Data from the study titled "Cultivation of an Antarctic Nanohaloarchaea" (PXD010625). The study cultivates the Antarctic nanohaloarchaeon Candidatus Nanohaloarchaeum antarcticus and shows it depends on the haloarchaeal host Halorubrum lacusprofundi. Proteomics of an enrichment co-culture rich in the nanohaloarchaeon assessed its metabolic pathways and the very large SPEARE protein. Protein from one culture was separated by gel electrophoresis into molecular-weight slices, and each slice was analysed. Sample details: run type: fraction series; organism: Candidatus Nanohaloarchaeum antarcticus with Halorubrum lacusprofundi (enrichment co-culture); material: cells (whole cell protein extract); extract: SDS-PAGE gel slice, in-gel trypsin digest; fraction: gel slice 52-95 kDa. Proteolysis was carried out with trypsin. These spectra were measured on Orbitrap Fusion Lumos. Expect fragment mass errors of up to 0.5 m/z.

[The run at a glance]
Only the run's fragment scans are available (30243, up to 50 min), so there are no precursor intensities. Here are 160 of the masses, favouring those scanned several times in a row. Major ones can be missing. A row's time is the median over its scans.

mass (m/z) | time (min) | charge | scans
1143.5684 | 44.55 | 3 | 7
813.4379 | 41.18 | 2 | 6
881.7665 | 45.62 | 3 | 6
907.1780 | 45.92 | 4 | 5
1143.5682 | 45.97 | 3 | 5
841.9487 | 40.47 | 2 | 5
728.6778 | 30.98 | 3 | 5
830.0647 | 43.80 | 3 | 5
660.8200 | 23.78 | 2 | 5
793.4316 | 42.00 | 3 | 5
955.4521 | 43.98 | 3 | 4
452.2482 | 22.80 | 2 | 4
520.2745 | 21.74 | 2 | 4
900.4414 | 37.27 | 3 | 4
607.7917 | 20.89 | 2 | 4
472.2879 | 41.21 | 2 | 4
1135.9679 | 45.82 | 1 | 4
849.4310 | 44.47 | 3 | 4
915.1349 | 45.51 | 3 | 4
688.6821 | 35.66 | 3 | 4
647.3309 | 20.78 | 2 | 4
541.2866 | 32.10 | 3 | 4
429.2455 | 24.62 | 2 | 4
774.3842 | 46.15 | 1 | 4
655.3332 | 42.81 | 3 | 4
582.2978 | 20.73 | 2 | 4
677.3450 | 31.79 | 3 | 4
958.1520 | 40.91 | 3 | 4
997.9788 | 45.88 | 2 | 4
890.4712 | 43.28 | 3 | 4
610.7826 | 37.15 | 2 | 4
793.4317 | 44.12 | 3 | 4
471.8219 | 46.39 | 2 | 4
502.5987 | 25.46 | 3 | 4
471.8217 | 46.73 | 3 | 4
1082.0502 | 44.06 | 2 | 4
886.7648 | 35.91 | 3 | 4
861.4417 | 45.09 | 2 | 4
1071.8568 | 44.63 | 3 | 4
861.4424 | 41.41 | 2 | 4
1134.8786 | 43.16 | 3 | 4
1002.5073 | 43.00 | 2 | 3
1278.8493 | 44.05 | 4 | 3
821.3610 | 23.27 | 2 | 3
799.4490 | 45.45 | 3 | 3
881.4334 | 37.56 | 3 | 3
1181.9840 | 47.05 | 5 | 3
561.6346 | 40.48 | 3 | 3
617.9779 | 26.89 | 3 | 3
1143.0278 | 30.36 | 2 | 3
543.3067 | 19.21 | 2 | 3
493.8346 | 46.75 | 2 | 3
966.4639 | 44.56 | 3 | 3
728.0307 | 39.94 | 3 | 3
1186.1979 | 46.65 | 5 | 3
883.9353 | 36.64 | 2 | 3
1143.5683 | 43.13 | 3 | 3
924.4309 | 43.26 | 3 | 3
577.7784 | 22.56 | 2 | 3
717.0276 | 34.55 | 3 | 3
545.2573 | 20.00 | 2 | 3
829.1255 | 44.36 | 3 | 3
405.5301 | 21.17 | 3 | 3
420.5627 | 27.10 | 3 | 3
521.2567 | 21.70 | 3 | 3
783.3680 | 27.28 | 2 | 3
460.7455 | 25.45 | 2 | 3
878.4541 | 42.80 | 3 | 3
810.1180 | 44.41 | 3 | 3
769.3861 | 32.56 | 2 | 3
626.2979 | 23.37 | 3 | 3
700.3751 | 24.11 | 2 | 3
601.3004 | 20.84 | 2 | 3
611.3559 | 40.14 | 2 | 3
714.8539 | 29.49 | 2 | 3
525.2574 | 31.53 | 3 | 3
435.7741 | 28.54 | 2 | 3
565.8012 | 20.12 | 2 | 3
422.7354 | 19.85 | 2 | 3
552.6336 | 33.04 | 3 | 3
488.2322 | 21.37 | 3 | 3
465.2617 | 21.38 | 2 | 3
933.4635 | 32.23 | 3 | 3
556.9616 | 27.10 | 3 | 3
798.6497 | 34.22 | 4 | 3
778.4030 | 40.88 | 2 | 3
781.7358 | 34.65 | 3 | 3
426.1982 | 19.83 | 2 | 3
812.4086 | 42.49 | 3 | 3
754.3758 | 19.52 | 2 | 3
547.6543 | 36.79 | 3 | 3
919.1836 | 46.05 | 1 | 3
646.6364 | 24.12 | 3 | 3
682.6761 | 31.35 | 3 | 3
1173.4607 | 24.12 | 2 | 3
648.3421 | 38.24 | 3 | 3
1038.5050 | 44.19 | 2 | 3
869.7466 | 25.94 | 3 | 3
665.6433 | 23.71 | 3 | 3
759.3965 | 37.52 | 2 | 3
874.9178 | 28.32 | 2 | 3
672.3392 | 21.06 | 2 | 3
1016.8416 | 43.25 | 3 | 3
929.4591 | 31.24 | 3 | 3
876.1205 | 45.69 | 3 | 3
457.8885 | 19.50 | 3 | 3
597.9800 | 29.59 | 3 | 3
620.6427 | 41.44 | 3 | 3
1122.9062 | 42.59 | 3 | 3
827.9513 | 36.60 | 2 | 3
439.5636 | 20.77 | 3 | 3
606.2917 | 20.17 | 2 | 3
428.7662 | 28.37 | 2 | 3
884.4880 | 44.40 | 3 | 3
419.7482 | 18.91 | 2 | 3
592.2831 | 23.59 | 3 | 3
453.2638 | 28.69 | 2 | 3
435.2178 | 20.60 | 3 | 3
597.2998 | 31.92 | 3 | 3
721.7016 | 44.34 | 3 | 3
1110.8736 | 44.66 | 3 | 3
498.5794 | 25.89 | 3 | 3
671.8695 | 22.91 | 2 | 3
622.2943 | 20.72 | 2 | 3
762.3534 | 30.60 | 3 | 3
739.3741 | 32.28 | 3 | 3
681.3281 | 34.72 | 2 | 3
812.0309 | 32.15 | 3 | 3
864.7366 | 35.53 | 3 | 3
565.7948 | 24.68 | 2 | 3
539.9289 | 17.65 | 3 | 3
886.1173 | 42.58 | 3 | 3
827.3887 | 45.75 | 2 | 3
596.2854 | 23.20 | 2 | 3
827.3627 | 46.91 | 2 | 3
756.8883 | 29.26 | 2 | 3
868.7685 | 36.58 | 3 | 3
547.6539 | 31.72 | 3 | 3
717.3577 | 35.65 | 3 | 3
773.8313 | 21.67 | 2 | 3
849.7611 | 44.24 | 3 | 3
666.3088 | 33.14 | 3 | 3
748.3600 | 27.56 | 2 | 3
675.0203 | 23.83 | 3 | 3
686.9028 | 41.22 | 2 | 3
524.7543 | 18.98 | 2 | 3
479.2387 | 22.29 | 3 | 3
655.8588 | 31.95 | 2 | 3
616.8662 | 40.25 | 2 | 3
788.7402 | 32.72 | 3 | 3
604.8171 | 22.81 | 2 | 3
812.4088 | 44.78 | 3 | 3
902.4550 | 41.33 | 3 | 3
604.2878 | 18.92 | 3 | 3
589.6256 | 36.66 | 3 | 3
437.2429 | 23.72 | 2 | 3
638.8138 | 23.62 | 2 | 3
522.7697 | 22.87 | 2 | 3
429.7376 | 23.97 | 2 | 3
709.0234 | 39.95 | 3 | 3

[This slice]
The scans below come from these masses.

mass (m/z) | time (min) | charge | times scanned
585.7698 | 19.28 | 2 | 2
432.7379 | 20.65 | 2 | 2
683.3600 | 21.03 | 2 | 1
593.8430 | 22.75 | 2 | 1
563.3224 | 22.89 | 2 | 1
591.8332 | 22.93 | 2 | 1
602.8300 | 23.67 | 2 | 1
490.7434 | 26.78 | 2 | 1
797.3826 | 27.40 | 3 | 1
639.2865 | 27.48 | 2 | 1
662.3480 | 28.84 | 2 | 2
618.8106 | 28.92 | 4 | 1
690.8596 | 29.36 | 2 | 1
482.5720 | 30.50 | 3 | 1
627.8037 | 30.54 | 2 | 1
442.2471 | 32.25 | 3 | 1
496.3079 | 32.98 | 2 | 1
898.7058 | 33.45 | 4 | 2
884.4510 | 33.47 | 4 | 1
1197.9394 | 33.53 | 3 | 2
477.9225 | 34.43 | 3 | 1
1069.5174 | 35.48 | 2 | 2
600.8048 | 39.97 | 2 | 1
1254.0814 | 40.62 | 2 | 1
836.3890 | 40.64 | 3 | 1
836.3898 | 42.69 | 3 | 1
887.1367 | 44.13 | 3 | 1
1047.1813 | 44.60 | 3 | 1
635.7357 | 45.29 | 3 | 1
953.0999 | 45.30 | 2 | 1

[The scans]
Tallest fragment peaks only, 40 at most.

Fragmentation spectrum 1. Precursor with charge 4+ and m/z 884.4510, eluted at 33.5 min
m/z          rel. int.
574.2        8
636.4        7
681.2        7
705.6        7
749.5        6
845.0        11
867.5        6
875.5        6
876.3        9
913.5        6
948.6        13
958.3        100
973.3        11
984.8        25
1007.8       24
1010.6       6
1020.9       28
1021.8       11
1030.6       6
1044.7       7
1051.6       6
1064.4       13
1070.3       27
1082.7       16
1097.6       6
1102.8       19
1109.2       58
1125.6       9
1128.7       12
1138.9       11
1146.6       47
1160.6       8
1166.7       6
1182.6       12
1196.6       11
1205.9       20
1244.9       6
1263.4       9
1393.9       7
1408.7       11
Putative peptide: VLDGSGRPIDDGPEIVPEERQDIVGAAINPYSR
Confidence: 0.90
Fragment assignments: {"636.4": "y5+", "749.5": "y6+ +I", "948.6": "y9+ +GAA", "1160.6": "y11+ +IV", "845.0": "y15++", "958.3": "y17++ +PE", "1007.8": "y18++ +V", "1064.4": "y19++ +I", "1128.7": "y20++ +E", "1205.9": "y22++ +GP", "1263.4": "y23++ +D", "1070.3": "y30+++", "1010.6": "b10+", "1125.6": "b11+ +D", "1182.6": "b12+ +G", "1408.7": "b14+ +PE", "1244.9": "b23++", "1393.9": "b27++", "1030.6": "y10-NH3+", "867.5": "a9+", "1097.6": "a11+"}

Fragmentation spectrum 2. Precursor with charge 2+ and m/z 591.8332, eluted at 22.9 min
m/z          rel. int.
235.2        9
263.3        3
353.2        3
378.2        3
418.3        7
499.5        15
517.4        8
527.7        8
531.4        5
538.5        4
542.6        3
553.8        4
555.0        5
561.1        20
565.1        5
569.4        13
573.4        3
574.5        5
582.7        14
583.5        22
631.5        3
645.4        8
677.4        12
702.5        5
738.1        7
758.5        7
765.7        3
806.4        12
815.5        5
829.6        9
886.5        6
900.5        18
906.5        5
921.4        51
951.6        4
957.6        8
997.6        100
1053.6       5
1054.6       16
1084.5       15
Putative peptide: no reliable match

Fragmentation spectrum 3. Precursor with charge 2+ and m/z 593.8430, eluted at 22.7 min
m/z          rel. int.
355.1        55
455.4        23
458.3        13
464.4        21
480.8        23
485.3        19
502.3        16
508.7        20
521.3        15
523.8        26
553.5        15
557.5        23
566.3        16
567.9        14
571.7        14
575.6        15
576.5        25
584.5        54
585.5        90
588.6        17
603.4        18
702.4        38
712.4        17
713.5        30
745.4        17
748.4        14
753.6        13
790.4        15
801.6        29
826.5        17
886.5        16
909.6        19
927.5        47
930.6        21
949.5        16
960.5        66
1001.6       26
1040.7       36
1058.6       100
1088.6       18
Putative peptide: KGAEVVQNTIK
Confidence: 0.99
Fragment assignments: {"603.4": "y5+", "702.4": "y6+ +V", "801.6": "y7+ +V", "930.6": "y8+ +E", "1001.6": "y9+ +A", "1058.6": "y10+ +G", "485.3": "b5+", "712.4": "b7+ +VQ", "826.5": "b8+ +N", "927.5": "b9+ +T", "464.4": "b9++", "1040.7": "b10+ +I", "458.3": "y4-NH3+", "909.6": "b9-H2O+"}

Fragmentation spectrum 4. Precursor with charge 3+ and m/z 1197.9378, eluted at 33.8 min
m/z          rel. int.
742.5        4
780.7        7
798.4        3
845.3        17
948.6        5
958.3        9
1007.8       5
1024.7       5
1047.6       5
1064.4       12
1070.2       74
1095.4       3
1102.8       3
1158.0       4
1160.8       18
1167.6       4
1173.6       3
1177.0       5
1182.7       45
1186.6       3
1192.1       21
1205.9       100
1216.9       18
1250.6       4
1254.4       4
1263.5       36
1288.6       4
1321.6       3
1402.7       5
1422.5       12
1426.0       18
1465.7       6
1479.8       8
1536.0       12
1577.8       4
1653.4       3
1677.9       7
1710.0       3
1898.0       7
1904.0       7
Putative peptide: (cam)-VLDGSGRPIDDGPEIVPEERQDIVGAAINPYSR
Confidence: 0.25
Also possible: VLD(cam)GSGRPIDDGPEIVPEERQDIVGAAINPYSR (confidence 0.10); other (confidence 0.65)
These differ only in where the modification sits.
Fragment assignments under the best match: {"948.6": "y9+", "1047.6": "y10+ +V", "1160.8": "y11+ +I", "780.7": "y14++ +RQD", "845.3": "y15++ +E", "958.3": "y17++ +PE", "1007.8": "y18++ +V", "1064.4": "y19++ +I", "1205.9": "y22++ +GPE", "1263.5": "y23++ +D", "1426.0": "y26++ +PID", "1070.2": "y30+++", "742.5": "b7+", "1182.7": "b11+", "1465.7": "b14+ +GPE", "1677.9": "b16+ +IV", "1904.0": "b18+ +PE", "1095.4": "b20++ +ER", "1216.9": "b22++ +QD", "1422.5": "b27++", "1536.0": "b29++ +IN", "1898.0": "y17-NH3+", "1254.4": "y23-H2O++", "1192.1": "parent-H2O+++"}

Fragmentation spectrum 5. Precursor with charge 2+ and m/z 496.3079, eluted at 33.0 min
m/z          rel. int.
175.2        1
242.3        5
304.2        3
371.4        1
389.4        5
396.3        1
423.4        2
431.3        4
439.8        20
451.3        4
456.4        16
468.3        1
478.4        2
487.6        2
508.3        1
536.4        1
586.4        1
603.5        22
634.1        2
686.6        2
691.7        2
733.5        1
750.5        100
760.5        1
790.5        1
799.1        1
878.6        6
Putative peptide: IKFFPALR
Confidence: 0.99
Fragment assignments: {"175.2": "y1+ +R", "456.4": "y4+ +PAL", "603.5": "y5+ +F", "750.5": "y6+ +F", "878.6": "y7+ +K", "439.8": "y7++", "242.3": "b2+ +IK", "389.4": "b3+ +F", "536.4": "b4+ +F"}

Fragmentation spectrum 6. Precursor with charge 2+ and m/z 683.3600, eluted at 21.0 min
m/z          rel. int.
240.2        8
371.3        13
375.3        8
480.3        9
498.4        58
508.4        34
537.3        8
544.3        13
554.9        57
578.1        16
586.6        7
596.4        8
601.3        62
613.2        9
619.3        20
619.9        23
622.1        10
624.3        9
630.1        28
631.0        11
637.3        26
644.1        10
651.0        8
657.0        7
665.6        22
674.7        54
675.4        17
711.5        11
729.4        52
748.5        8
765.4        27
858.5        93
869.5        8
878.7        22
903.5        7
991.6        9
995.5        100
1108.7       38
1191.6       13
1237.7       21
Putative peptide: KEIHEQPESLR
Confidence: 0.99
Fragment assignments: {"375.3": "y3+ +SLR", "601.3": "y5+ +PE", "729.4": "y6+ +Q", "858.5": "y7+ +E", "995.5": "y8+ +H", "498.4": "y8++", "1108.7": "y9+ +I", "554.9": "y9++", "1237.7": "y10+ +E", "371.3": "b3+ +KEI", "508.4": "b4+ +H", "637.3": "b5+ +E", "765.4": "b6+ +Q", "991.6": "b8+ +PE", "1191.6": "b10+ +SL", "596.4": "b10++", "711.5": "y6-H2O+", "240.2": "b2-H2O+", "480.3": "a4+", "619.3": "y10++ or b5-H2O+", "674.7": "parent-H2O++"}

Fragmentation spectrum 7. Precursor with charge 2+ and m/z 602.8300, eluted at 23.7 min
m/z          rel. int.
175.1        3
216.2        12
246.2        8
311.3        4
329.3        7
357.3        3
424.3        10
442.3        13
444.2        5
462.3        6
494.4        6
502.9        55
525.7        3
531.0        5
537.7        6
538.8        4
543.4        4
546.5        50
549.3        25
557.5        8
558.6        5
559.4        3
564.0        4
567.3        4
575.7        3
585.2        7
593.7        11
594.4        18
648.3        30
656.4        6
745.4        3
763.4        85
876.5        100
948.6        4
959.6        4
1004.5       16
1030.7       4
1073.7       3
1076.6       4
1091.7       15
Putative peptide: ISKLDVSSEAR
Confidence: 0.99
Fragment assignments: {"175.1": "y1+ +R", "246.2": "y2+ +A", "462.3": "y4+ +SE", "549.3": "y5+ +S", "648.3": "y6+ +V", "763.4": "y7+ +D", "876.5": "y8+ +L", "1004.5": "y9+ +K", "502.9": "y9++", "1091.7": "y10+ +S", "546.5": "y10++", "329.3": "b3+ +ISK", "442.3": "b4+ +L", "557.5": "b5+ +D", "656.4": "b6+ +V", "959.6": "b9+ +SSE", "1030.7": "b10+ +A", "357.3": "y3-H2O+", "444.2": "y4-H2O+", "745.4": "y7-H2O+", "1073.7": "y10-H2O+", "311.3": "b3-H2O+", "424.3": "b4-H2O+", "593.7": "parent-H2O++"}

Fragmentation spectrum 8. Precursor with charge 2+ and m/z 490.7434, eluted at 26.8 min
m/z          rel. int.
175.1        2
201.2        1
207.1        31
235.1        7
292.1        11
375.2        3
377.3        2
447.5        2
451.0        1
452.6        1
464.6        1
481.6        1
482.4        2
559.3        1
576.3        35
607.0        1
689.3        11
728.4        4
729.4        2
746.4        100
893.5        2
Putative peptide: SFGLSNAER
Confidence: 0.99
Fragment assignments: {"175.1": "y1+ +R", "375.2": "y3+ +AE", "576.3": "y5+ +SN", "689.3": "y6+ +L", "746.4": "y7+ +G", "235.1": "b2+ +SF", "292.1": "b3+ +G", "728.4": "y7-H2O+", "207.1": "a2+", "377.3": "a4+"}

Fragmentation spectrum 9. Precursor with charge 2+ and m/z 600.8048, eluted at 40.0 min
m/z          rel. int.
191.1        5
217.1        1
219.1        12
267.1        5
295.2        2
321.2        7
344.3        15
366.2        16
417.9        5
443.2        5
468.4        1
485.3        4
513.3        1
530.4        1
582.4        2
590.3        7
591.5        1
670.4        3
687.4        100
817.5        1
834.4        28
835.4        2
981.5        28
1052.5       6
Putative peptide: FAFFPFGGGPR selected as M+1
Confidence: 0.99
Fragment assignments: {"443.2": "y5+", "590.3": "y6+ +F", "687.4": "y7+ +P", "344.3": "y7++", "834.4": "y8+ +F", "417.9": "y8++", "981.5": "y9+ +F", "1052.5": "y10+ +A", "219.1": "b2+ +FA", "366.2": "b3+ +F", "513.3": "b4+ +F", "670.4": "y7-NH3+", "191.1": "a2+", "485.3": "a4+", "591.5": "y6+ 13C", "835.4": "y8+ 13C"}

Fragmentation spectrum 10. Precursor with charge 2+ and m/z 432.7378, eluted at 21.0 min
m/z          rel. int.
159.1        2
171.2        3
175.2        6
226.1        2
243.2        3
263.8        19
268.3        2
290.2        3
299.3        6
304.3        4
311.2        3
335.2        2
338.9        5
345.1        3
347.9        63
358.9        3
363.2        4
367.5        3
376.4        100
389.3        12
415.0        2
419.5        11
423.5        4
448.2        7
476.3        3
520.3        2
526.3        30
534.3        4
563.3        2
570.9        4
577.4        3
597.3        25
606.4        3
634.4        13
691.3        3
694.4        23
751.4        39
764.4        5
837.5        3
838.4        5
Putative peptide: IGPAHVDR
Confidence: 0.99
Fragment assignments: {"175.2": "y1+ +R", "290.2": "y2+ +D", "389.3": "y3+ +V", "526.3": "y4+ +H", "263.8": "y4++", "597.3": "y5+ +A", "299.3": "y5++", "694.4": "y6+ +P", "347.9": "y6++", "751.4": "y7+ +G", "376.4": "y7++", "171.2": "b2+ +IG", "268.3": "b3+ +P", "476.3": "b5+ +AH"}

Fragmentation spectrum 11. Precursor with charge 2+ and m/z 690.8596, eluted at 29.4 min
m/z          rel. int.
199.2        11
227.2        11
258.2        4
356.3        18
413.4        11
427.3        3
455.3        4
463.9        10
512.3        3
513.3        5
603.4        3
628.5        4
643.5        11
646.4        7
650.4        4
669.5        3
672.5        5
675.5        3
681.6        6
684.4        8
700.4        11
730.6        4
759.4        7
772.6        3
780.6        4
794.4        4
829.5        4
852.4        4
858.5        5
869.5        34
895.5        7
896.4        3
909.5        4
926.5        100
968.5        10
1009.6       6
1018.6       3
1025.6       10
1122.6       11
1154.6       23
Putative peptide: LIEVPEPNAE(cam)GR
Confidence: 0.65
Also possible: other (confidence 0.35)
Fragment assignments: {"603.4": "y5+", "700.4": "y6+ +P", "829.5": "y7+ +E", "926.5": "y8+ +P", "463.9": "y8++", "1025.6": "y9+ +V", "513.3": "y9++", "1154.6": "y10+ +E", "227.2": "b2+ +LI", "356.3": "b3+ +E", "455.3": "b4+ +V", "909.5": "y8-NH3+", "199.2": "a2+", "427.3": "a4+"}

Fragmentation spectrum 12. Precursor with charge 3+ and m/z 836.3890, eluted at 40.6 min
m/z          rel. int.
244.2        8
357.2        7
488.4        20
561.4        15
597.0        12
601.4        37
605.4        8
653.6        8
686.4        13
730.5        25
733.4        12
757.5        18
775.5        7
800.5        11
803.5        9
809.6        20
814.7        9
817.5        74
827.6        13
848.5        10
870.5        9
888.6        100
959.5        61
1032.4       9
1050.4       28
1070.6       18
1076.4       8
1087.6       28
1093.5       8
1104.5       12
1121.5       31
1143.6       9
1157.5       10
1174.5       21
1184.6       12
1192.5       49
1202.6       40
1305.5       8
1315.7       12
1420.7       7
Putative peptide: VFNDEQDSDAALDQAASEIREAL
Confidence: 0.99
Fragment assignments: {"488.4": "y4+", "601.4": "y5+ +I", "730.5": "y6+ +E", "817.5": "y7+ +S", "888.6": "y8+ +A", "959.5": "y9+ +A", "1087.6": "y10+ +Q", "1202.6": "y11+ +D", "1315.7": "y12+ +L", "605.4": "b5+", "733.4": "b6+ +Q", "848.5": "b7+ +D", "1050.4": "b9+ +SD", "1121.5": "b10+ +A", "561.4": "b10++", "1192.5": "b11+ +A", "597.0": "b11++", "1305.5": "b12+ +L", "653.6": "b12++", "1420.7": "b13+ +D", "800.5": "y7-NH3+", "870.5": "y8-H2O+", "1070.6": "y10-NH3+", "1184.6": "y11-H2O+", "1032.4": "b9-H2O+", "1104.5": "b10-NH3+", "1174.5": "b11-H2O+", "1093.5": "a10+"}

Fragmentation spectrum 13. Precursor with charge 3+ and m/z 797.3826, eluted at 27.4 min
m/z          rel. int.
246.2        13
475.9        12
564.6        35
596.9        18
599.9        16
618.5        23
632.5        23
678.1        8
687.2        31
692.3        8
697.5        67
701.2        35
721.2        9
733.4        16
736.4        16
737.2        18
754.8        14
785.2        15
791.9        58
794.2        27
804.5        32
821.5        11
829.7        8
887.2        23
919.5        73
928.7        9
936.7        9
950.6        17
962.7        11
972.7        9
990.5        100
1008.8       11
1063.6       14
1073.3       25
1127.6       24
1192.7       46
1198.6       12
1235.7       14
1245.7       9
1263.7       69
Putative peptide: EGDLRLHELEAHADADTAAEAR
Confidence: 0.99
Fragment assignments: {"246.2": "y2+ +AR", "618.5": "y6+", "733.4": "y7+ +D", "804.5": "y8+ +A", "919.5": "y9+ +D", "990.5": "y10+ +A", "1127.6": "y11+ +H", "564.6": "y11++", "1198.6": "y12+ +A", "599.9": "y12++", "721.2": "y14++ +LE", "697.5": "y19+++", "754.8": "y21+++ +GD", "821.5": "b7+", "950.6": "b8+ +E", "475.9": "b8++", "1063.6": "b9+ +L", "1192.7": "b10+ +E", "596.9": "b10++", "1263.7": "b11+ +A", "632.5": "b11++", "701.2": "b12++ +H", "736.4": "b13++ +A", "794.2": "b14++ +D", "829.7": "b15++ +A", "887.2": "b16++ +D", "1008.8": "b19++ +TAA", "1073.3": "b20++ +E", "1245.7": "b11-H2O+", "928.7": "b17-H2O++", "785.2": "b14-H2O++ or y15++"}

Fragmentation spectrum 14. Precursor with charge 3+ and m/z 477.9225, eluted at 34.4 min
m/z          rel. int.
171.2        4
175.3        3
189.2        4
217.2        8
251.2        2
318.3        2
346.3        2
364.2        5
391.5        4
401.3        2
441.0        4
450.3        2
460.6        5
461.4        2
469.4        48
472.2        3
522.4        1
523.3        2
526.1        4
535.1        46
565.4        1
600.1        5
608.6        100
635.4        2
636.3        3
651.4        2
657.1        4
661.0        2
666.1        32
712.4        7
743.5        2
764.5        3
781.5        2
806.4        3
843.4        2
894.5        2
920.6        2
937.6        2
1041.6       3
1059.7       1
Putative peptide: TDFMGVLSHLRR
Confidence: 0.99
Fragment assignments: {"175.3": "y1+ +R", "781.5": "y6+", "391.5": "y6++", "441.0": "y7++ +V", "937.6": "y8+ +G", "469.4": "y8++", "535.1": "y9++ +M", "608.6": "y10++ +F", "666.1": "y11++ +D", "217.2": "b2+ +TD", "364.2": "b3+ +F", "651.4": "b6+ +MGV", "764.5": "b7+ +L", "460.6": "y8-H2O++", "657.1": "y11-H2O++", "189.2": "a2+", "472.2": "parent-H2O+++"}

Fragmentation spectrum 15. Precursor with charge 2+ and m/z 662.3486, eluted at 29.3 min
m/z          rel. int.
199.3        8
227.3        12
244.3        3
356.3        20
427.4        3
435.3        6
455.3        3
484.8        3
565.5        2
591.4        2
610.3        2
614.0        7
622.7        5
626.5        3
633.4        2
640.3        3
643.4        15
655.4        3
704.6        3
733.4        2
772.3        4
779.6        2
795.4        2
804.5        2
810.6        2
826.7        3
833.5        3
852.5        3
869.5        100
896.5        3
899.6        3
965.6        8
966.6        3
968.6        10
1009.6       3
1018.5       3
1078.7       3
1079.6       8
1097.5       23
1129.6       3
Putative peptide: LIEVPEPNAEGR
Confidence: 0.90
Fragment assignments: {"643.4": "y6+", "869.5": "y8+ +PE", "435.3": "y8++", "968.6": "y9+ +V", "484.8": "y9++", "1097.5": "y10+ +E", "227.3": "b2+ +LI", "356.3": "b3+ +E", "455.3": "b4+ +V", "852.5": "y8-NH3+", "1079.6": "y10-H2O+", "199.3": "a2+", "427.4": "a4+"}

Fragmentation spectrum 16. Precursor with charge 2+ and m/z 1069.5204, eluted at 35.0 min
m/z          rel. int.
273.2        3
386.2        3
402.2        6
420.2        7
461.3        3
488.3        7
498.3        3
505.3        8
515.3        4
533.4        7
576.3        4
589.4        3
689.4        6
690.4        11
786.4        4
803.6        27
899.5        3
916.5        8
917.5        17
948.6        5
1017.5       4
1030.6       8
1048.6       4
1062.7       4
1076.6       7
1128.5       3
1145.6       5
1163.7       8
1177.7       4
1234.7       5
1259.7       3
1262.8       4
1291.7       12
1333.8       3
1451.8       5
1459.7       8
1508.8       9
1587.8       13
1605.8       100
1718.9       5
Putative peptide: FGSQLPGC(cam)GGFINITQNAEK
Confidence: 0.99
Fragment assignments: {"461.3": "y4+", "589.4": "y5+ +Q", "690.4": "y6+ +T", "917.5": "y8+ +NI", "1030.6": "y9+ +I", "1177.7": "y10+ +F", "1234.7": "y11+ +G", "1291.7": "y12+ +G", "1451.8": "y13+ +C(cam)", "1508.8": "y14+ +G", "1605.8": "y15+ +P", "1718.9": "y16+ +L", "420.2": "b4+", "533.4": "b5+ +L", "786.4": "y7-NH3+", "899.5": "y8-H2O+", "1587.8": "y15-H2O+", "402.2": "b4-H2O+", "515.3": "b5-H2O+", "505.3": "a5+", "803.6": "y7+ or y15++"}

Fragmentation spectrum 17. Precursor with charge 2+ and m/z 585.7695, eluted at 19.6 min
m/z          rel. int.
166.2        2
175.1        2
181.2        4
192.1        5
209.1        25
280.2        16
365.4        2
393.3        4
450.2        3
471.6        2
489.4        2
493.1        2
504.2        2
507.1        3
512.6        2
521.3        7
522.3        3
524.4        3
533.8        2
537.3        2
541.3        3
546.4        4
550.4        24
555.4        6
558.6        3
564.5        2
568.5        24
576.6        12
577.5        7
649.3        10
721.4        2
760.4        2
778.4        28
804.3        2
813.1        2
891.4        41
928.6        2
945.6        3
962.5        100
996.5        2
Putative peptide: AHAIEQAC(cam)DR
Confidence: 0.99
Fragment assignments: {"450.2": "y3+ +C(cam)DR", "521.3": "y4+ +A", "649.3": "y5+ +Q", "778.4": "y6+ +E", "891.4": "y7+ +I", "962.5": "y8+ +A", "550.4": "y9++ +H", "209.1": "b2+ +AH", "280.2": "b3+ +A", "393.3": "b4+ +I", "522.3": "b5+ +E", "996.5": "b9+", "760.4": "y6-H2O+", "945.6": "y8-NH3+", "541.3": "y9-H2O++", "192.1": "b2-NH3+", "181.2": "a2+", "576.6": "parent-H2O++"}

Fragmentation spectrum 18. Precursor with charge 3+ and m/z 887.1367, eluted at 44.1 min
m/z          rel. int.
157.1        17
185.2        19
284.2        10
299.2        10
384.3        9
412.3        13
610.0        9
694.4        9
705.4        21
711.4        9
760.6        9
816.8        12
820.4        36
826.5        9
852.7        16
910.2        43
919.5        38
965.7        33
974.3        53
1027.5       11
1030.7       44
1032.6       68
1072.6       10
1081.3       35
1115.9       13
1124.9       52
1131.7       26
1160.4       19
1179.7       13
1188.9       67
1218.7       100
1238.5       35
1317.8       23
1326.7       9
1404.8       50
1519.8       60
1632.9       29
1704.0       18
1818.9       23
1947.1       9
Putative peptide: AIVGASTLQDALDSVSVLVDEC(cam)KIR
Confidence: 0.99
Fragment assignments: {"705.4": "y5+", "820.4": "y6+ +D", "919.5": "y7+ +V", "1032.6": "y8+ +L", "1131.7": "y9+ +V", "1218.7": "y10+ +S", "610.0": "y10++", "1317.8": "y11+ +V", "1404.8": "y12+ +S", "1519.8": "y13+ +D", "760.6": "y13++", "1632.9": "y14+ +L", "816.8": "y14++", "1704.0": "y15+ +A", "852.7": "y15++", "1818.9": "y16+ +D", "910.2": "y16++", "1947.1": "y17+ +Q", "974.3": "y17++", "1030.7": "y18++ +L", "1081.3": "y19++ +T", "1124.9": "y20++ +S", "1160.4": "y21++ +A", "1188.9": "y22++ +G", "1238.5": "y23++ +V", "185.2": "b2+ +AI", "284.2": "b3+ +V", "412.3": "b5+ +GA", "1027.5": "b11+", "1179.7": "y22-H2O++", "384.3": "a5+", "157.1": "y1-H2O+ or a2+"}

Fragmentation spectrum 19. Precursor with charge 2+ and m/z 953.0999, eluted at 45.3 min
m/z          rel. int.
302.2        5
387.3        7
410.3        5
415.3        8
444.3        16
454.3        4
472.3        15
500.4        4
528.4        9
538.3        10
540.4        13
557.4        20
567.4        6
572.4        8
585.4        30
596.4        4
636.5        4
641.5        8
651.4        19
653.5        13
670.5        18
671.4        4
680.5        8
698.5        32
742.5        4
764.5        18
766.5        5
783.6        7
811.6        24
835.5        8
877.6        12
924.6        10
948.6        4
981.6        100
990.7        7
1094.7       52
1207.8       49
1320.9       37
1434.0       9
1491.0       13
Putative peptide: IGPFGLLIIPAAAVQLLAK
Confidence: 0.99
Fragment assignments: {"444.3": "y4+", "572.4": "y5+ +Q", "671.4": "y6+ +V", "742.5": "y7+ +A", "981.6": "y10+ +PAA", "1094.7": "y11+ +I", "1207.8": "y12+ +I", "1320.9": "y13+ +L", "1434.0": "y14+ +L", "1491.0": "y15+ +G", "415.3": "b4+", "472.3": "b5+ +G", "585.4": "b6+ +L", "698.5": "b7+ +L", "811.6": "b8+ +I", "924.6": "b9+ +I", "653.5": "y6-H2O+", "454.3": "b5-H2O+", "567.4": "b6-H2O+", "680.5": "b7-H2O+", "387.3": "a4+", "557.4": "a6+", "670.5": "a7+", "783.6": "a8+"}

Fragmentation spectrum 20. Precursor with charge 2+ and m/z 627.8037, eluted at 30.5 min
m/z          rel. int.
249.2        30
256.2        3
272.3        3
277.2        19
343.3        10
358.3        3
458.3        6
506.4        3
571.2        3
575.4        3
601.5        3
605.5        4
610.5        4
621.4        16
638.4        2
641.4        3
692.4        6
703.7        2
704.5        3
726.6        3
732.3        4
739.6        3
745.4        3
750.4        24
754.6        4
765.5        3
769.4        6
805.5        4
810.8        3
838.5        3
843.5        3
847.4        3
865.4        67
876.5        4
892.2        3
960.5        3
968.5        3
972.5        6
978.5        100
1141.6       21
Putative peptide: LYLDEYDAPR
Confidence: 0.99
Fragment assignments: {"272.3": "y2+ +PR", "343.3": "y3+ +A", "458.3": "y4+ +D", "621.4": "y5+ +Y", "750.4": "y6+ +E", "865.4": "y7+ +D", "978.5": "y8+ +L", "1141.6": "y9+ +Y", "277.2": "b2+ +LY", "732.3": "y6-H2O+", "847.4": "y7-H2O+", "960.5": "y8-H2O+", "249.2": "a2+", "769.4": "a6+"}

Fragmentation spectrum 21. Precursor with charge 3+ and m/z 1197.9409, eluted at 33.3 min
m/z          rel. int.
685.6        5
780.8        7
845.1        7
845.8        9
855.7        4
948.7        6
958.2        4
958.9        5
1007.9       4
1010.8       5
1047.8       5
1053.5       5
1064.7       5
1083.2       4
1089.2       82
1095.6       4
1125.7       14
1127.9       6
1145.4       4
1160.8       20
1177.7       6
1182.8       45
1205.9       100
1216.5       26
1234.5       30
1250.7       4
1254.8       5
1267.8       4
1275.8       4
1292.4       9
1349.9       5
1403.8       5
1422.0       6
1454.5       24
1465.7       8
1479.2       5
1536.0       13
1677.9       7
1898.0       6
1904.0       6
Putative peptide: VLDGSGRPIDDGPE(cam)IVPEERQDIVGAAINPYSR
Confidence: 0.40
Also possible: VLDGSGRPIDD(cam)GPEIVPEERQDIVGAAINPYSR (confidence 0.20); VLDGSGRPID(cam)DGPEIVPEERQDIVGAAINPYSR (confidence 0.10); other (confidence 0.30)
These differ only in where the modification sits.
Fragment assignments under the best match: {"948.7": "y9+", "1047.8": "y10+ +V", "1160.8": "y11+ +I", "1275.8": "y12+ +D", "1403.8": "y13+ +Q", "780.8": "y14++ +R", "845.1": "y15++ +E", "958.2": "y17++ +PE", "1007.9": "y18++ +V", "1205.9": "y21++ +PE(cam)I", "1234.5": "y22++ +G", "1454.5": "y26++", "1089.2": "y30+++", "685.6": "b7+", "1010.8": "b10+ +PID", "1125.7": "b11+ +D", "1182.8": "b12+ +G", "1465.7": "b14+ +PE(cam)", "1677.9": "b16+ +IV", "1904.0": "b18+ +PE", "1216.5": "b22++", "1479.2": "b28++", "1536.0": "b29++ +N", "1898.0": "y17-NH3+"}

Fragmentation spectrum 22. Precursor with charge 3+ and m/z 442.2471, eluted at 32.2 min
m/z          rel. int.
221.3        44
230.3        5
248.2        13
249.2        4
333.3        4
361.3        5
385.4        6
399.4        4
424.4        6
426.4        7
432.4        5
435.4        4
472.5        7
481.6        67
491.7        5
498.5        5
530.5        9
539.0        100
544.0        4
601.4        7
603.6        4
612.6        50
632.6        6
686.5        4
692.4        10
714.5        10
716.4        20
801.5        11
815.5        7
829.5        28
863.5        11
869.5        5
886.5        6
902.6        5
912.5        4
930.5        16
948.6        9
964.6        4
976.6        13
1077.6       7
Putative peptide: TFDLRPYALTK
Confidence: 0.99
Fragment assignments: {"248.2": "y2+ +TK", "361.3": "y3+ +L", "432.4": "y4+ +A", "692.4": "y6+ +PY", "481.6": "y8++ +LR", "539.0": "y9++ +D", "612.6": "y10++ +F", "964.6": "b8+", "1077.6": "b9+ +L", "472.5": "y8-H2O++", "221.3": "a2+", "530.5": "b9-H2O++ or y9-NH3++"}

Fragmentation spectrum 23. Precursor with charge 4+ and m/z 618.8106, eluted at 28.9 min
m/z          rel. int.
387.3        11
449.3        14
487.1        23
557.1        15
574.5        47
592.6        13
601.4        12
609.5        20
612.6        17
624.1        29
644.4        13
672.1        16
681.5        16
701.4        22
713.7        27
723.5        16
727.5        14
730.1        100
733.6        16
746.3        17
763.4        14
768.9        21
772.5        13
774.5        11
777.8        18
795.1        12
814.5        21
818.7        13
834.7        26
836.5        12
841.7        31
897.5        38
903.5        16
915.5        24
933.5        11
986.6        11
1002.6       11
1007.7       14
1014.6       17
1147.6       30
Putative peptide: RSGEVDGLTVPDVPDATHGVGHTR
Confidence: 0.90
Fragment assignments: {"763.4": "y7+", "1147.6": "y11+", "574.5": "y11++", "624.1": "y12++ +V", "681.5": "y13++ +D", "730.1": "y14++ +P", "487.1": "y14+++", "644.4": "b6+", "701.4": "b7+ +G", "814.5": "b8+ +L", "915.5": "b9+ +T", "1014.6": "b10+ +V", "897.5": "b9-H2O+", "986.6": "a10+"}

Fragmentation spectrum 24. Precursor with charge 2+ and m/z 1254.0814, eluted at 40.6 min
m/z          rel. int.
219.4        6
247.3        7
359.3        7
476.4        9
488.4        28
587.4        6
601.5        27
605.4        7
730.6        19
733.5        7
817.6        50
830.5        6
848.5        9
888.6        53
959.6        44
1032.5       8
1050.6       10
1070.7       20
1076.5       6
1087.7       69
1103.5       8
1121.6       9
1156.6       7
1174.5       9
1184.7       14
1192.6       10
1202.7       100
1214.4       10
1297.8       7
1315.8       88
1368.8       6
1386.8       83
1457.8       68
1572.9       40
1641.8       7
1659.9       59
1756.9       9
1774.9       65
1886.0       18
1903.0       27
Same neutral mass as scan 12, at another charge and at about the same time. Recurring here: that scan's y5+, y6+, y7+, y8+, y9+, y10+, y11+ and y12+.
Putative peptide: VFNDEQDSDAALDQAASEIREAL
Confidence: 0.99
Fragment assignments: {"488.4": "y4+", "601.5": "y5+ +I", "730.6": "y6+ +E", "817.6": "y7+ +S", "888.6": "y8+ +A", "959.6": "y9+ +A", "1087.7": "y10+ +Q", "1202.7": "y11+ +D", "1315.8": "y12+ +L", "1386.8": "y13+ +A", "1457.8": "y14+ +A", "1572.9": "y15+ +D", "1659.9": "y16+ +S", "1774.9": "y17+ +D", "1903.0": "y18+ +Q", "247.3": "b2+ +VF", "476.4": "b4+ +ND", "605.4": "b5+ +E", "733.5": "b6+ +Q", "848.5": "b7+ +D", "1050.6": "b9+ +SD", "1121.6": "b10+ +A", "1192.6": "b11+ +A", "1070.7": "y10-NH3+", "1184.7": "y11-H2O+", "1297.8": "y12-H2O+", "1368.8": "y13-H2O+", "1641.8": "y16-H2O+", "1756.9": "y17-H2O+", "1886.0": "y18-NH3+", "587.4": "b5-H2O+", "830.5": "b7-H2O+", "1032.5": "b9-H2O+", "1103.5": "b10-H2O+", "1174.5": "b11-H2O+", "219.4": "a2+"}

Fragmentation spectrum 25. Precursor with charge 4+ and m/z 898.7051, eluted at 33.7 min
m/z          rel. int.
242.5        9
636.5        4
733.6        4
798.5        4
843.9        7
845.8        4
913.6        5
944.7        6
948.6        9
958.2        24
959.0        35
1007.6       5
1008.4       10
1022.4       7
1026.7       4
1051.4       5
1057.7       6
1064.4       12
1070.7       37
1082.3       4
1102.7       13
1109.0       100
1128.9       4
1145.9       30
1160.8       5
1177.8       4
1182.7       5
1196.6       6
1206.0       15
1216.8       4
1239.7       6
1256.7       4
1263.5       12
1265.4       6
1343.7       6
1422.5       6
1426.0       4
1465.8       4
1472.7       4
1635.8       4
Putative peptide: (cam)-VLDGSGRPIDDGPEIVPEERQDIVGAAINPYSR
Confidence: 0.15
Also possible: VLD(cam)GSGRPIDDGPEIVPEERQDIVGAAINPYSR (confidence 0.10); VLDGSGRPID(cam)DGPEIVPEERQDIVGAAINPYSR (confidence 0.05); other (confidence 0.70)
These differ only in where the modification sits.
Fragment assignments under the best match: {"636.5": "y5+", "948.6": "y9+", "1160.8": "y11+ +IV", "958.2": "y17++", "1007.6": "y18++ +V", "1064.4": "y19++ +I", "1128.9": "y20++ +E", "1206.0": "y22++ +GP", "1263.5": "y23++ +D", "1426.0": "y26++ +PID", "1145.9": "y32+++", "1182.7": "b11+", "1239.7": "b12+ +G", "1465.8": "b14+ +PE", "733.6": "b14++", "1216.8": "b22++", "1422.5": "b27++", "1196.6": "y22-H2O++", "1102.7": "y31-H2O+++ or y31-NH3+++"}

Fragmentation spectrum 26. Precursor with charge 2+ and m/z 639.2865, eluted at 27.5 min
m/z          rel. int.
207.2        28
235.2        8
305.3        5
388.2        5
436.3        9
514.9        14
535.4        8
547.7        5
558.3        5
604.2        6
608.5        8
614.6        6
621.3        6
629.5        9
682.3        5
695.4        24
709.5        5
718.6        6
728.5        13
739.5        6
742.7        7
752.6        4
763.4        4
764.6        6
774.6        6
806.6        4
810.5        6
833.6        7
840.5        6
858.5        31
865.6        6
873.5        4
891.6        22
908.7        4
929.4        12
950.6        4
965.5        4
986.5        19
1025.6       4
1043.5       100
Putative peptide: AYGGAYC(cam)VMASK
Confidence: 0.99
Fragment assignments: {"305.3": "y3+ +ASK", "436.3": "y4+ +M", "535.4": "y5+ +V", "695.4": "y6+ +C(cam)", "858.5": "y7+ +Y", "929.4": "y8+ +A", "986.5": "y9+ +G", "1043.5": "y10+ +G", "235.2": "b2+ +AY", "840.5": "y7-H2O+", "1025.6": "y10-H2O+", "207.2": "a2+"}

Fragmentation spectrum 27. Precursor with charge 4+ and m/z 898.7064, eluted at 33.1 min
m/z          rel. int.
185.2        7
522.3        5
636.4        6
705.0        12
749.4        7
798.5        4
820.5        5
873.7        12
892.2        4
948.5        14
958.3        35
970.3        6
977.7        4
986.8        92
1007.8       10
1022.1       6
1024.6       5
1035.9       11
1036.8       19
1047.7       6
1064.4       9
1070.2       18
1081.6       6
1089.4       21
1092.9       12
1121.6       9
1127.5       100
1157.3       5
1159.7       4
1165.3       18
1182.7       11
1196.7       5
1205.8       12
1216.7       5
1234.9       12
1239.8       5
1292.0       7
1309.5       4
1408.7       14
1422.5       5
Putative peptide: VLDGSGRPIDDGPEIVPEERQD(cam)IVGAAINPYSR
Confidence: 0.25
Also possible: VLDGSGRPIDDGPEIVPEE(cam)RQDIVGAAINPYSR (confidence 0.20); VLDGSGRPIDDGPEIVPE(cam)ERQDIVGAAINPYSR (confidence 0.15); other (confidence 0.40)
These differ only in where the modification sits.
Fragment assignments under the best match: {"522.3": "y4+", "636.4": "y5+ +N", "749.4": "y6+ +I", "820.5": "y7+ +A", "948.5": "y9+ +GA", "1047.7": "y10+ +V", "873.7": "y15++", "986.8": "y17++ +PE", "1035.9": "y18++ +V", "1092.9": "y19++ +I", "1157.3": "y20++ +E", "1205.8": "y21++ +P", "1292.0": "y23++ +DG", "1022.1": "y27+++", "1070.2": "y29+++ +SG", "1089.4": "y30+++ +G", "1127.5": "y31+++ +D", "1165.3": "y32+++ +L", "1182.7": "b12+", "1408.7": "b14+ +PE", "705.0": "b14++", "1216.7": "b22++", "1422.5": "b27++", "977.7": "y17-H2O++", "1196.7": "y21-H2O++", "185.2": "a2+"}

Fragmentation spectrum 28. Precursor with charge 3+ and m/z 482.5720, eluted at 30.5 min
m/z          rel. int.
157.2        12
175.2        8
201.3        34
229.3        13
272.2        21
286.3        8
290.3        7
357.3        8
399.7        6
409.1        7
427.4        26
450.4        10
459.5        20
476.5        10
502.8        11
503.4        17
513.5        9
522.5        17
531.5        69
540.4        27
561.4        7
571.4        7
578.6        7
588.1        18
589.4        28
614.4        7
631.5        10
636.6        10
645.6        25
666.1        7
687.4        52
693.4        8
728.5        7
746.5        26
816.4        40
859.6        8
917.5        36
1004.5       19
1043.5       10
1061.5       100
Putative peptide: GVDIGSTEFLHDR
Confidence: 0.99
Fragment assignments: {"175.2": "y1+ +R", "290.3": "y2+ +D", "427.4": "y3+ +H", "540.4": "y4+ +L", "687.4": "y5+ +F", "816.4": "y6+ +E", "917.5": "y7+ +T", "459.5": "y7++", "1004.5": "y8+ +S", "502.8": "y8++", "1061.5": "y9+ +G", "531.5": "y9++", "588.1": "y10++ +I", "645.6": "y11++ +D", "399.7": "y6-H2O++", "450.4": "y7-H2O++", "1043.5": "y9-H2O+", "522.5": "y9-H2O++", "357.3": "a4+", "157.2": "b2+ or y1-H2O+", "272.2": "b3+ or y2-H2O+", "636.6": "b12++ or y11-H2O++"}

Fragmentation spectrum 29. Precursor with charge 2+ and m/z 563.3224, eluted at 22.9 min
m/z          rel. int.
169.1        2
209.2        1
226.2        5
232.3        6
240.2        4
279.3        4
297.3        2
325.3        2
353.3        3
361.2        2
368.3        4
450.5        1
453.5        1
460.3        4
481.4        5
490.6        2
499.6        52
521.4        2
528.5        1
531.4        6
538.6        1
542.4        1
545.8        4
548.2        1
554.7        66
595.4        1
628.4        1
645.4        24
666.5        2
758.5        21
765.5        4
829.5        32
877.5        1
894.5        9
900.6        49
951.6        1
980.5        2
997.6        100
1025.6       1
Putative peptide: KPAAINAVEGR
Confidence: 0.99
Fragment assignments: {"232.3": "y2+ +GR", "361.2": "y3+ +E", "460.3": "y4+ +V", "531.4": "y5+ +A", "645.4": "y6+ +N", "758.5": "y7+ +I", "829.5": "y8+ +A", "900.6": "y9+ +A", "997.6": "y10+ +P", "499.6": "y10++", "226.2": "b2+ +KP", "297.3": "b3+ +A", "368.3": "b4+ +A", "481.4": "b5+ +I", "595.4": "b6+ +N", "666.5": "b7+ +A", "765.5": "b8+ +V", "894.5": "b9+ +E", "951.6": "b10+ +G", "209.2": "b2-NH3+", "279.3": "b3-H2O+", "554.7": "parent-H2O++"}

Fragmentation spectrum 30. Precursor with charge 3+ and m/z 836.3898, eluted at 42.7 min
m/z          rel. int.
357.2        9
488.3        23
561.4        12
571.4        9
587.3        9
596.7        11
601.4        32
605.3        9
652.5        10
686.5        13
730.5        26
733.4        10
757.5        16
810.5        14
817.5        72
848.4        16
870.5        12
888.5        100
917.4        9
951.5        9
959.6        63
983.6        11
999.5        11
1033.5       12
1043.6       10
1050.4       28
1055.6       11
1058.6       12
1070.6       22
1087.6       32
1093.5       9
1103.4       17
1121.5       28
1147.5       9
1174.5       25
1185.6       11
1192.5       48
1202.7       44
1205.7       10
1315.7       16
The same neutral mass as scan 24, in a different charge state, but 2 min later. The peaks in common include scan 24's y5+, y6+, y7+, y8+, y9+, y10+, y11+ and y12+.
Putative peptide: VFNDEQDSDAALDQAASEIREAL
Confidence: 0.99
Fragment assignments: {"488.3": "y4+", "601.4": "y5+ +I", "730.5": "y6+ +E", "817.5": "y7+ +S", "888.5": "y8+ +A", "959.6": "y9+ +A", "1087.6": "y10+ +Q", "1202.7": "y11+ +D", "1315.7": "y12+ +L", "605.3": "b5+", "733.4": "b6+ +Q", "848.4": "b7+ +D", "1050.4": "b9+ +SD", "1121.5": "b10+ +A", "561.4": "b10++", "1192.5": "b11+ +A", "596.7": "b11++", "810.5": "b15++", "870.5": "y8-H2O+", "1070.6": "y10-NH3+", "1185.6": "y11-NH3+", "587.3": "b5-H2O+", "917.4": "b8-H2O+", "1033.5": "b9-NH3+", "1103.4": "b10-H2O+", "1174.5": "b11-H2O+"}

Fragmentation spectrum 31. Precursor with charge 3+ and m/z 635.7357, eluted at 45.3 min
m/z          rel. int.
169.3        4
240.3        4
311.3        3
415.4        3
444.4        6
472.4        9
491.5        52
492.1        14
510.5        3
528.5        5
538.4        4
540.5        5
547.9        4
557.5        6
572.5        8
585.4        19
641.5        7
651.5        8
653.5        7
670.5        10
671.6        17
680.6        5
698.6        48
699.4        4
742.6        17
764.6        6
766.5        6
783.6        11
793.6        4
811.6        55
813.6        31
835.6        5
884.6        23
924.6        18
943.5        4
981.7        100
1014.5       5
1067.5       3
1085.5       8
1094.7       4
The same neutral mass as scan 19, in a different charge state and at about the same time. Shared peaks include scan 19's b8+, b9+, y4+, y5+, y6+, y7+, y10+ and y11+.
Putative peptide: IGPFGLLIIPAAAVQLLAK
Confidence: 0.99
Fragment assignments: {"444.4": "y4+", "572.5": "y5+ +Q", "671.6": "y6+ +V", "742.6": "y7+ +A", "813.6": "y8+ +A", "884.6": "y9+ +A", "981.7": "y10+ +P", "491.5": "y10++", "1094.7": "y11+ +I", "547.9": "y11++", "415.4": "b4+", "472.4": "b5+ +G", "585.4": "b6+ +L", "698.6": "b7+ +L", "811.6": "b8+ +I", "924.6": "b9+ +I", "653.5": "y6-H2O+", "680.6": "b7-H2O+", "793.6": "b8-H2O+", "835.6": "b17-H2O++", "240.3": "a3+", "557.5": "a6+", "670.5": "a7+", "783.6": "a8+", "699.4": "b7+ 13C"}

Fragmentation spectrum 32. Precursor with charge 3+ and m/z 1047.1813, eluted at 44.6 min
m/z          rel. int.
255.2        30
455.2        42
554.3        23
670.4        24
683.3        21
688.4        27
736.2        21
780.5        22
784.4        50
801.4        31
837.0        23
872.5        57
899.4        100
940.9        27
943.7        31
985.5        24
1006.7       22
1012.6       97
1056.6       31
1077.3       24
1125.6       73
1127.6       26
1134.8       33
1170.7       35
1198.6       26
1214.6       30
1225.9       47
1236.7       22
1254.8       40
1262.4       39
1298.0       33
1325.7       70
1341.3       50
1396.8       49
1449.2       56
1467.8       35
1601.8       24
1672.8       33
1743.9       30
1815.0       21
Putative peptide: IETDSAALADERESLAAAAELLDTEVAEHV
Confidence: 0.99
Fragment assignments: {"255.2": "y2+ +HV", "455.2": "y4+ +AE", "554.3": "y5+ +V", "683.3": "y6+ +E", "784.4": "y7+ +T", "899.4": "y8+ +D", "1012.6": "y9+ +L", "1125.6": "y10+ +L", "1254.8": "y11+ +E", "1325.7": "y12+ +A", "1396.8": "y13+ +A", "1467.8": "y14+ +A", "1077.3": "y20++", "1134.8": "y21++ +D", "780.5": "y22+++ +A", "1262.4": "y24++ +AL", "1298.0": "y25++ +A", "1341.3": "y26++ +S", "1449.2": "y28++ +TD", "688.4": "b7+", "1601.8": "b15+", "1672.8": "b16+ +A", "837.0": "b16++", "1743.9": "b17+ +A", "1815.0": "b18+ +A", "943.7": "b19++ +A", "1236.7": "y11-H2O+", "670.4": "b7-H2O+", "801.4": "b8+ or b15++", "872.5": "b9+ or b17++"}

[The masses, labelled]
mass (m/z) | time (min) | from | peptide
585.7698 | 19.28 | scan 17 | AHAIEQAC(cam)DR
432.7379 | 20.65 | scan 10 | IGPAHVDR
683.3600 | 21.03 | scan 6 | KEIHEQPESLR
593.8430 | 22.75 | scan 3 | KGAEVVQNTIK
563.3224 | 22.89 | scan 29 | KPAAINAVEGR
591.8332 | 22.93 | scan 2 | unknown
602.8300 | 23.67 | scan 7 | ISKLDVSSEAR
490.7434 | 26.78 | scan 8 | SFGLSNAER
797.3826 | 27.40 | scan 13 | EGDLRLHELEAHADADTAAEAR
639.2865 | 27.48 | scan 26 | AYGGAYC(cam)VMASK
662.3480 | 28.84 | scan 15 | LIEVPEPNAEGR
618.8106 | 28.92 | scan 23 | RSGEVDGLTVPDVPDATHGVGHTR
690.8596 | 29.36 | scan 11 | LIEVPEPNAE(cam)GR (uncertain)
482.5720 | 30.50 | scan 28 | GVDIGSTEFLHDR
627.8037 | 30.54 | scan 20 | LYLDEYDAPR
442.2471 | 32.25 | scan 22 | TFDLRPYALTK
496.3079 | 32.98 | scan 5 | IKFFPALR
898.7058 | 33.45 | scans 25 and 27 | VLDGSGRPIDDGPEIVPEERQD(cam)IVGAAINPYSR (only a guess)
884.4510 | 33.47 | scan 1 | VLDGSGRPIDDGPEIVPEERQDIVGAAINPYSR
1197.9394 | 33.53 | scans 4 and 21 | VLDGSGRPIDDGPE(cam)IVPEERQDIVGAAINPYSR (only a guess)
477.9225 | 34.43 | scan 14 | TDFMGVLSHLRR
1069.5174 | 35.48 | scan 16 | FGSQLPGC(cam)GGFINITQNAEK
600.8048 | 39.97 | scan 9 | FAFFPFGGGPR selected as M+1
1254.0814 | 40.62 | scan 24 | VFNDEQDSDAALDQAASEIREAL
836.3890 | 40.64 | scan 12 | VFNDEQDSDAALDQAASEIREAL
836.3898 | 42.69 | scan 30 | VFNDEQDSDAALDQAASEIREAL
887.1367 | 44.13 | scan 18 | AIVGASTLQDALDSVSVLVDEC(cam)KIR
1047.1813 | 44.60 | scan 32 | IETDSAALADERESLAAAAELLDTEVAEHV
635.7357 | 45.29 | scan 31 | IGPFGLLIIPAAAVQLLAK
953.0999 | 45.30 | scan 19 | IGPFGLLIIPAAAVQLLAK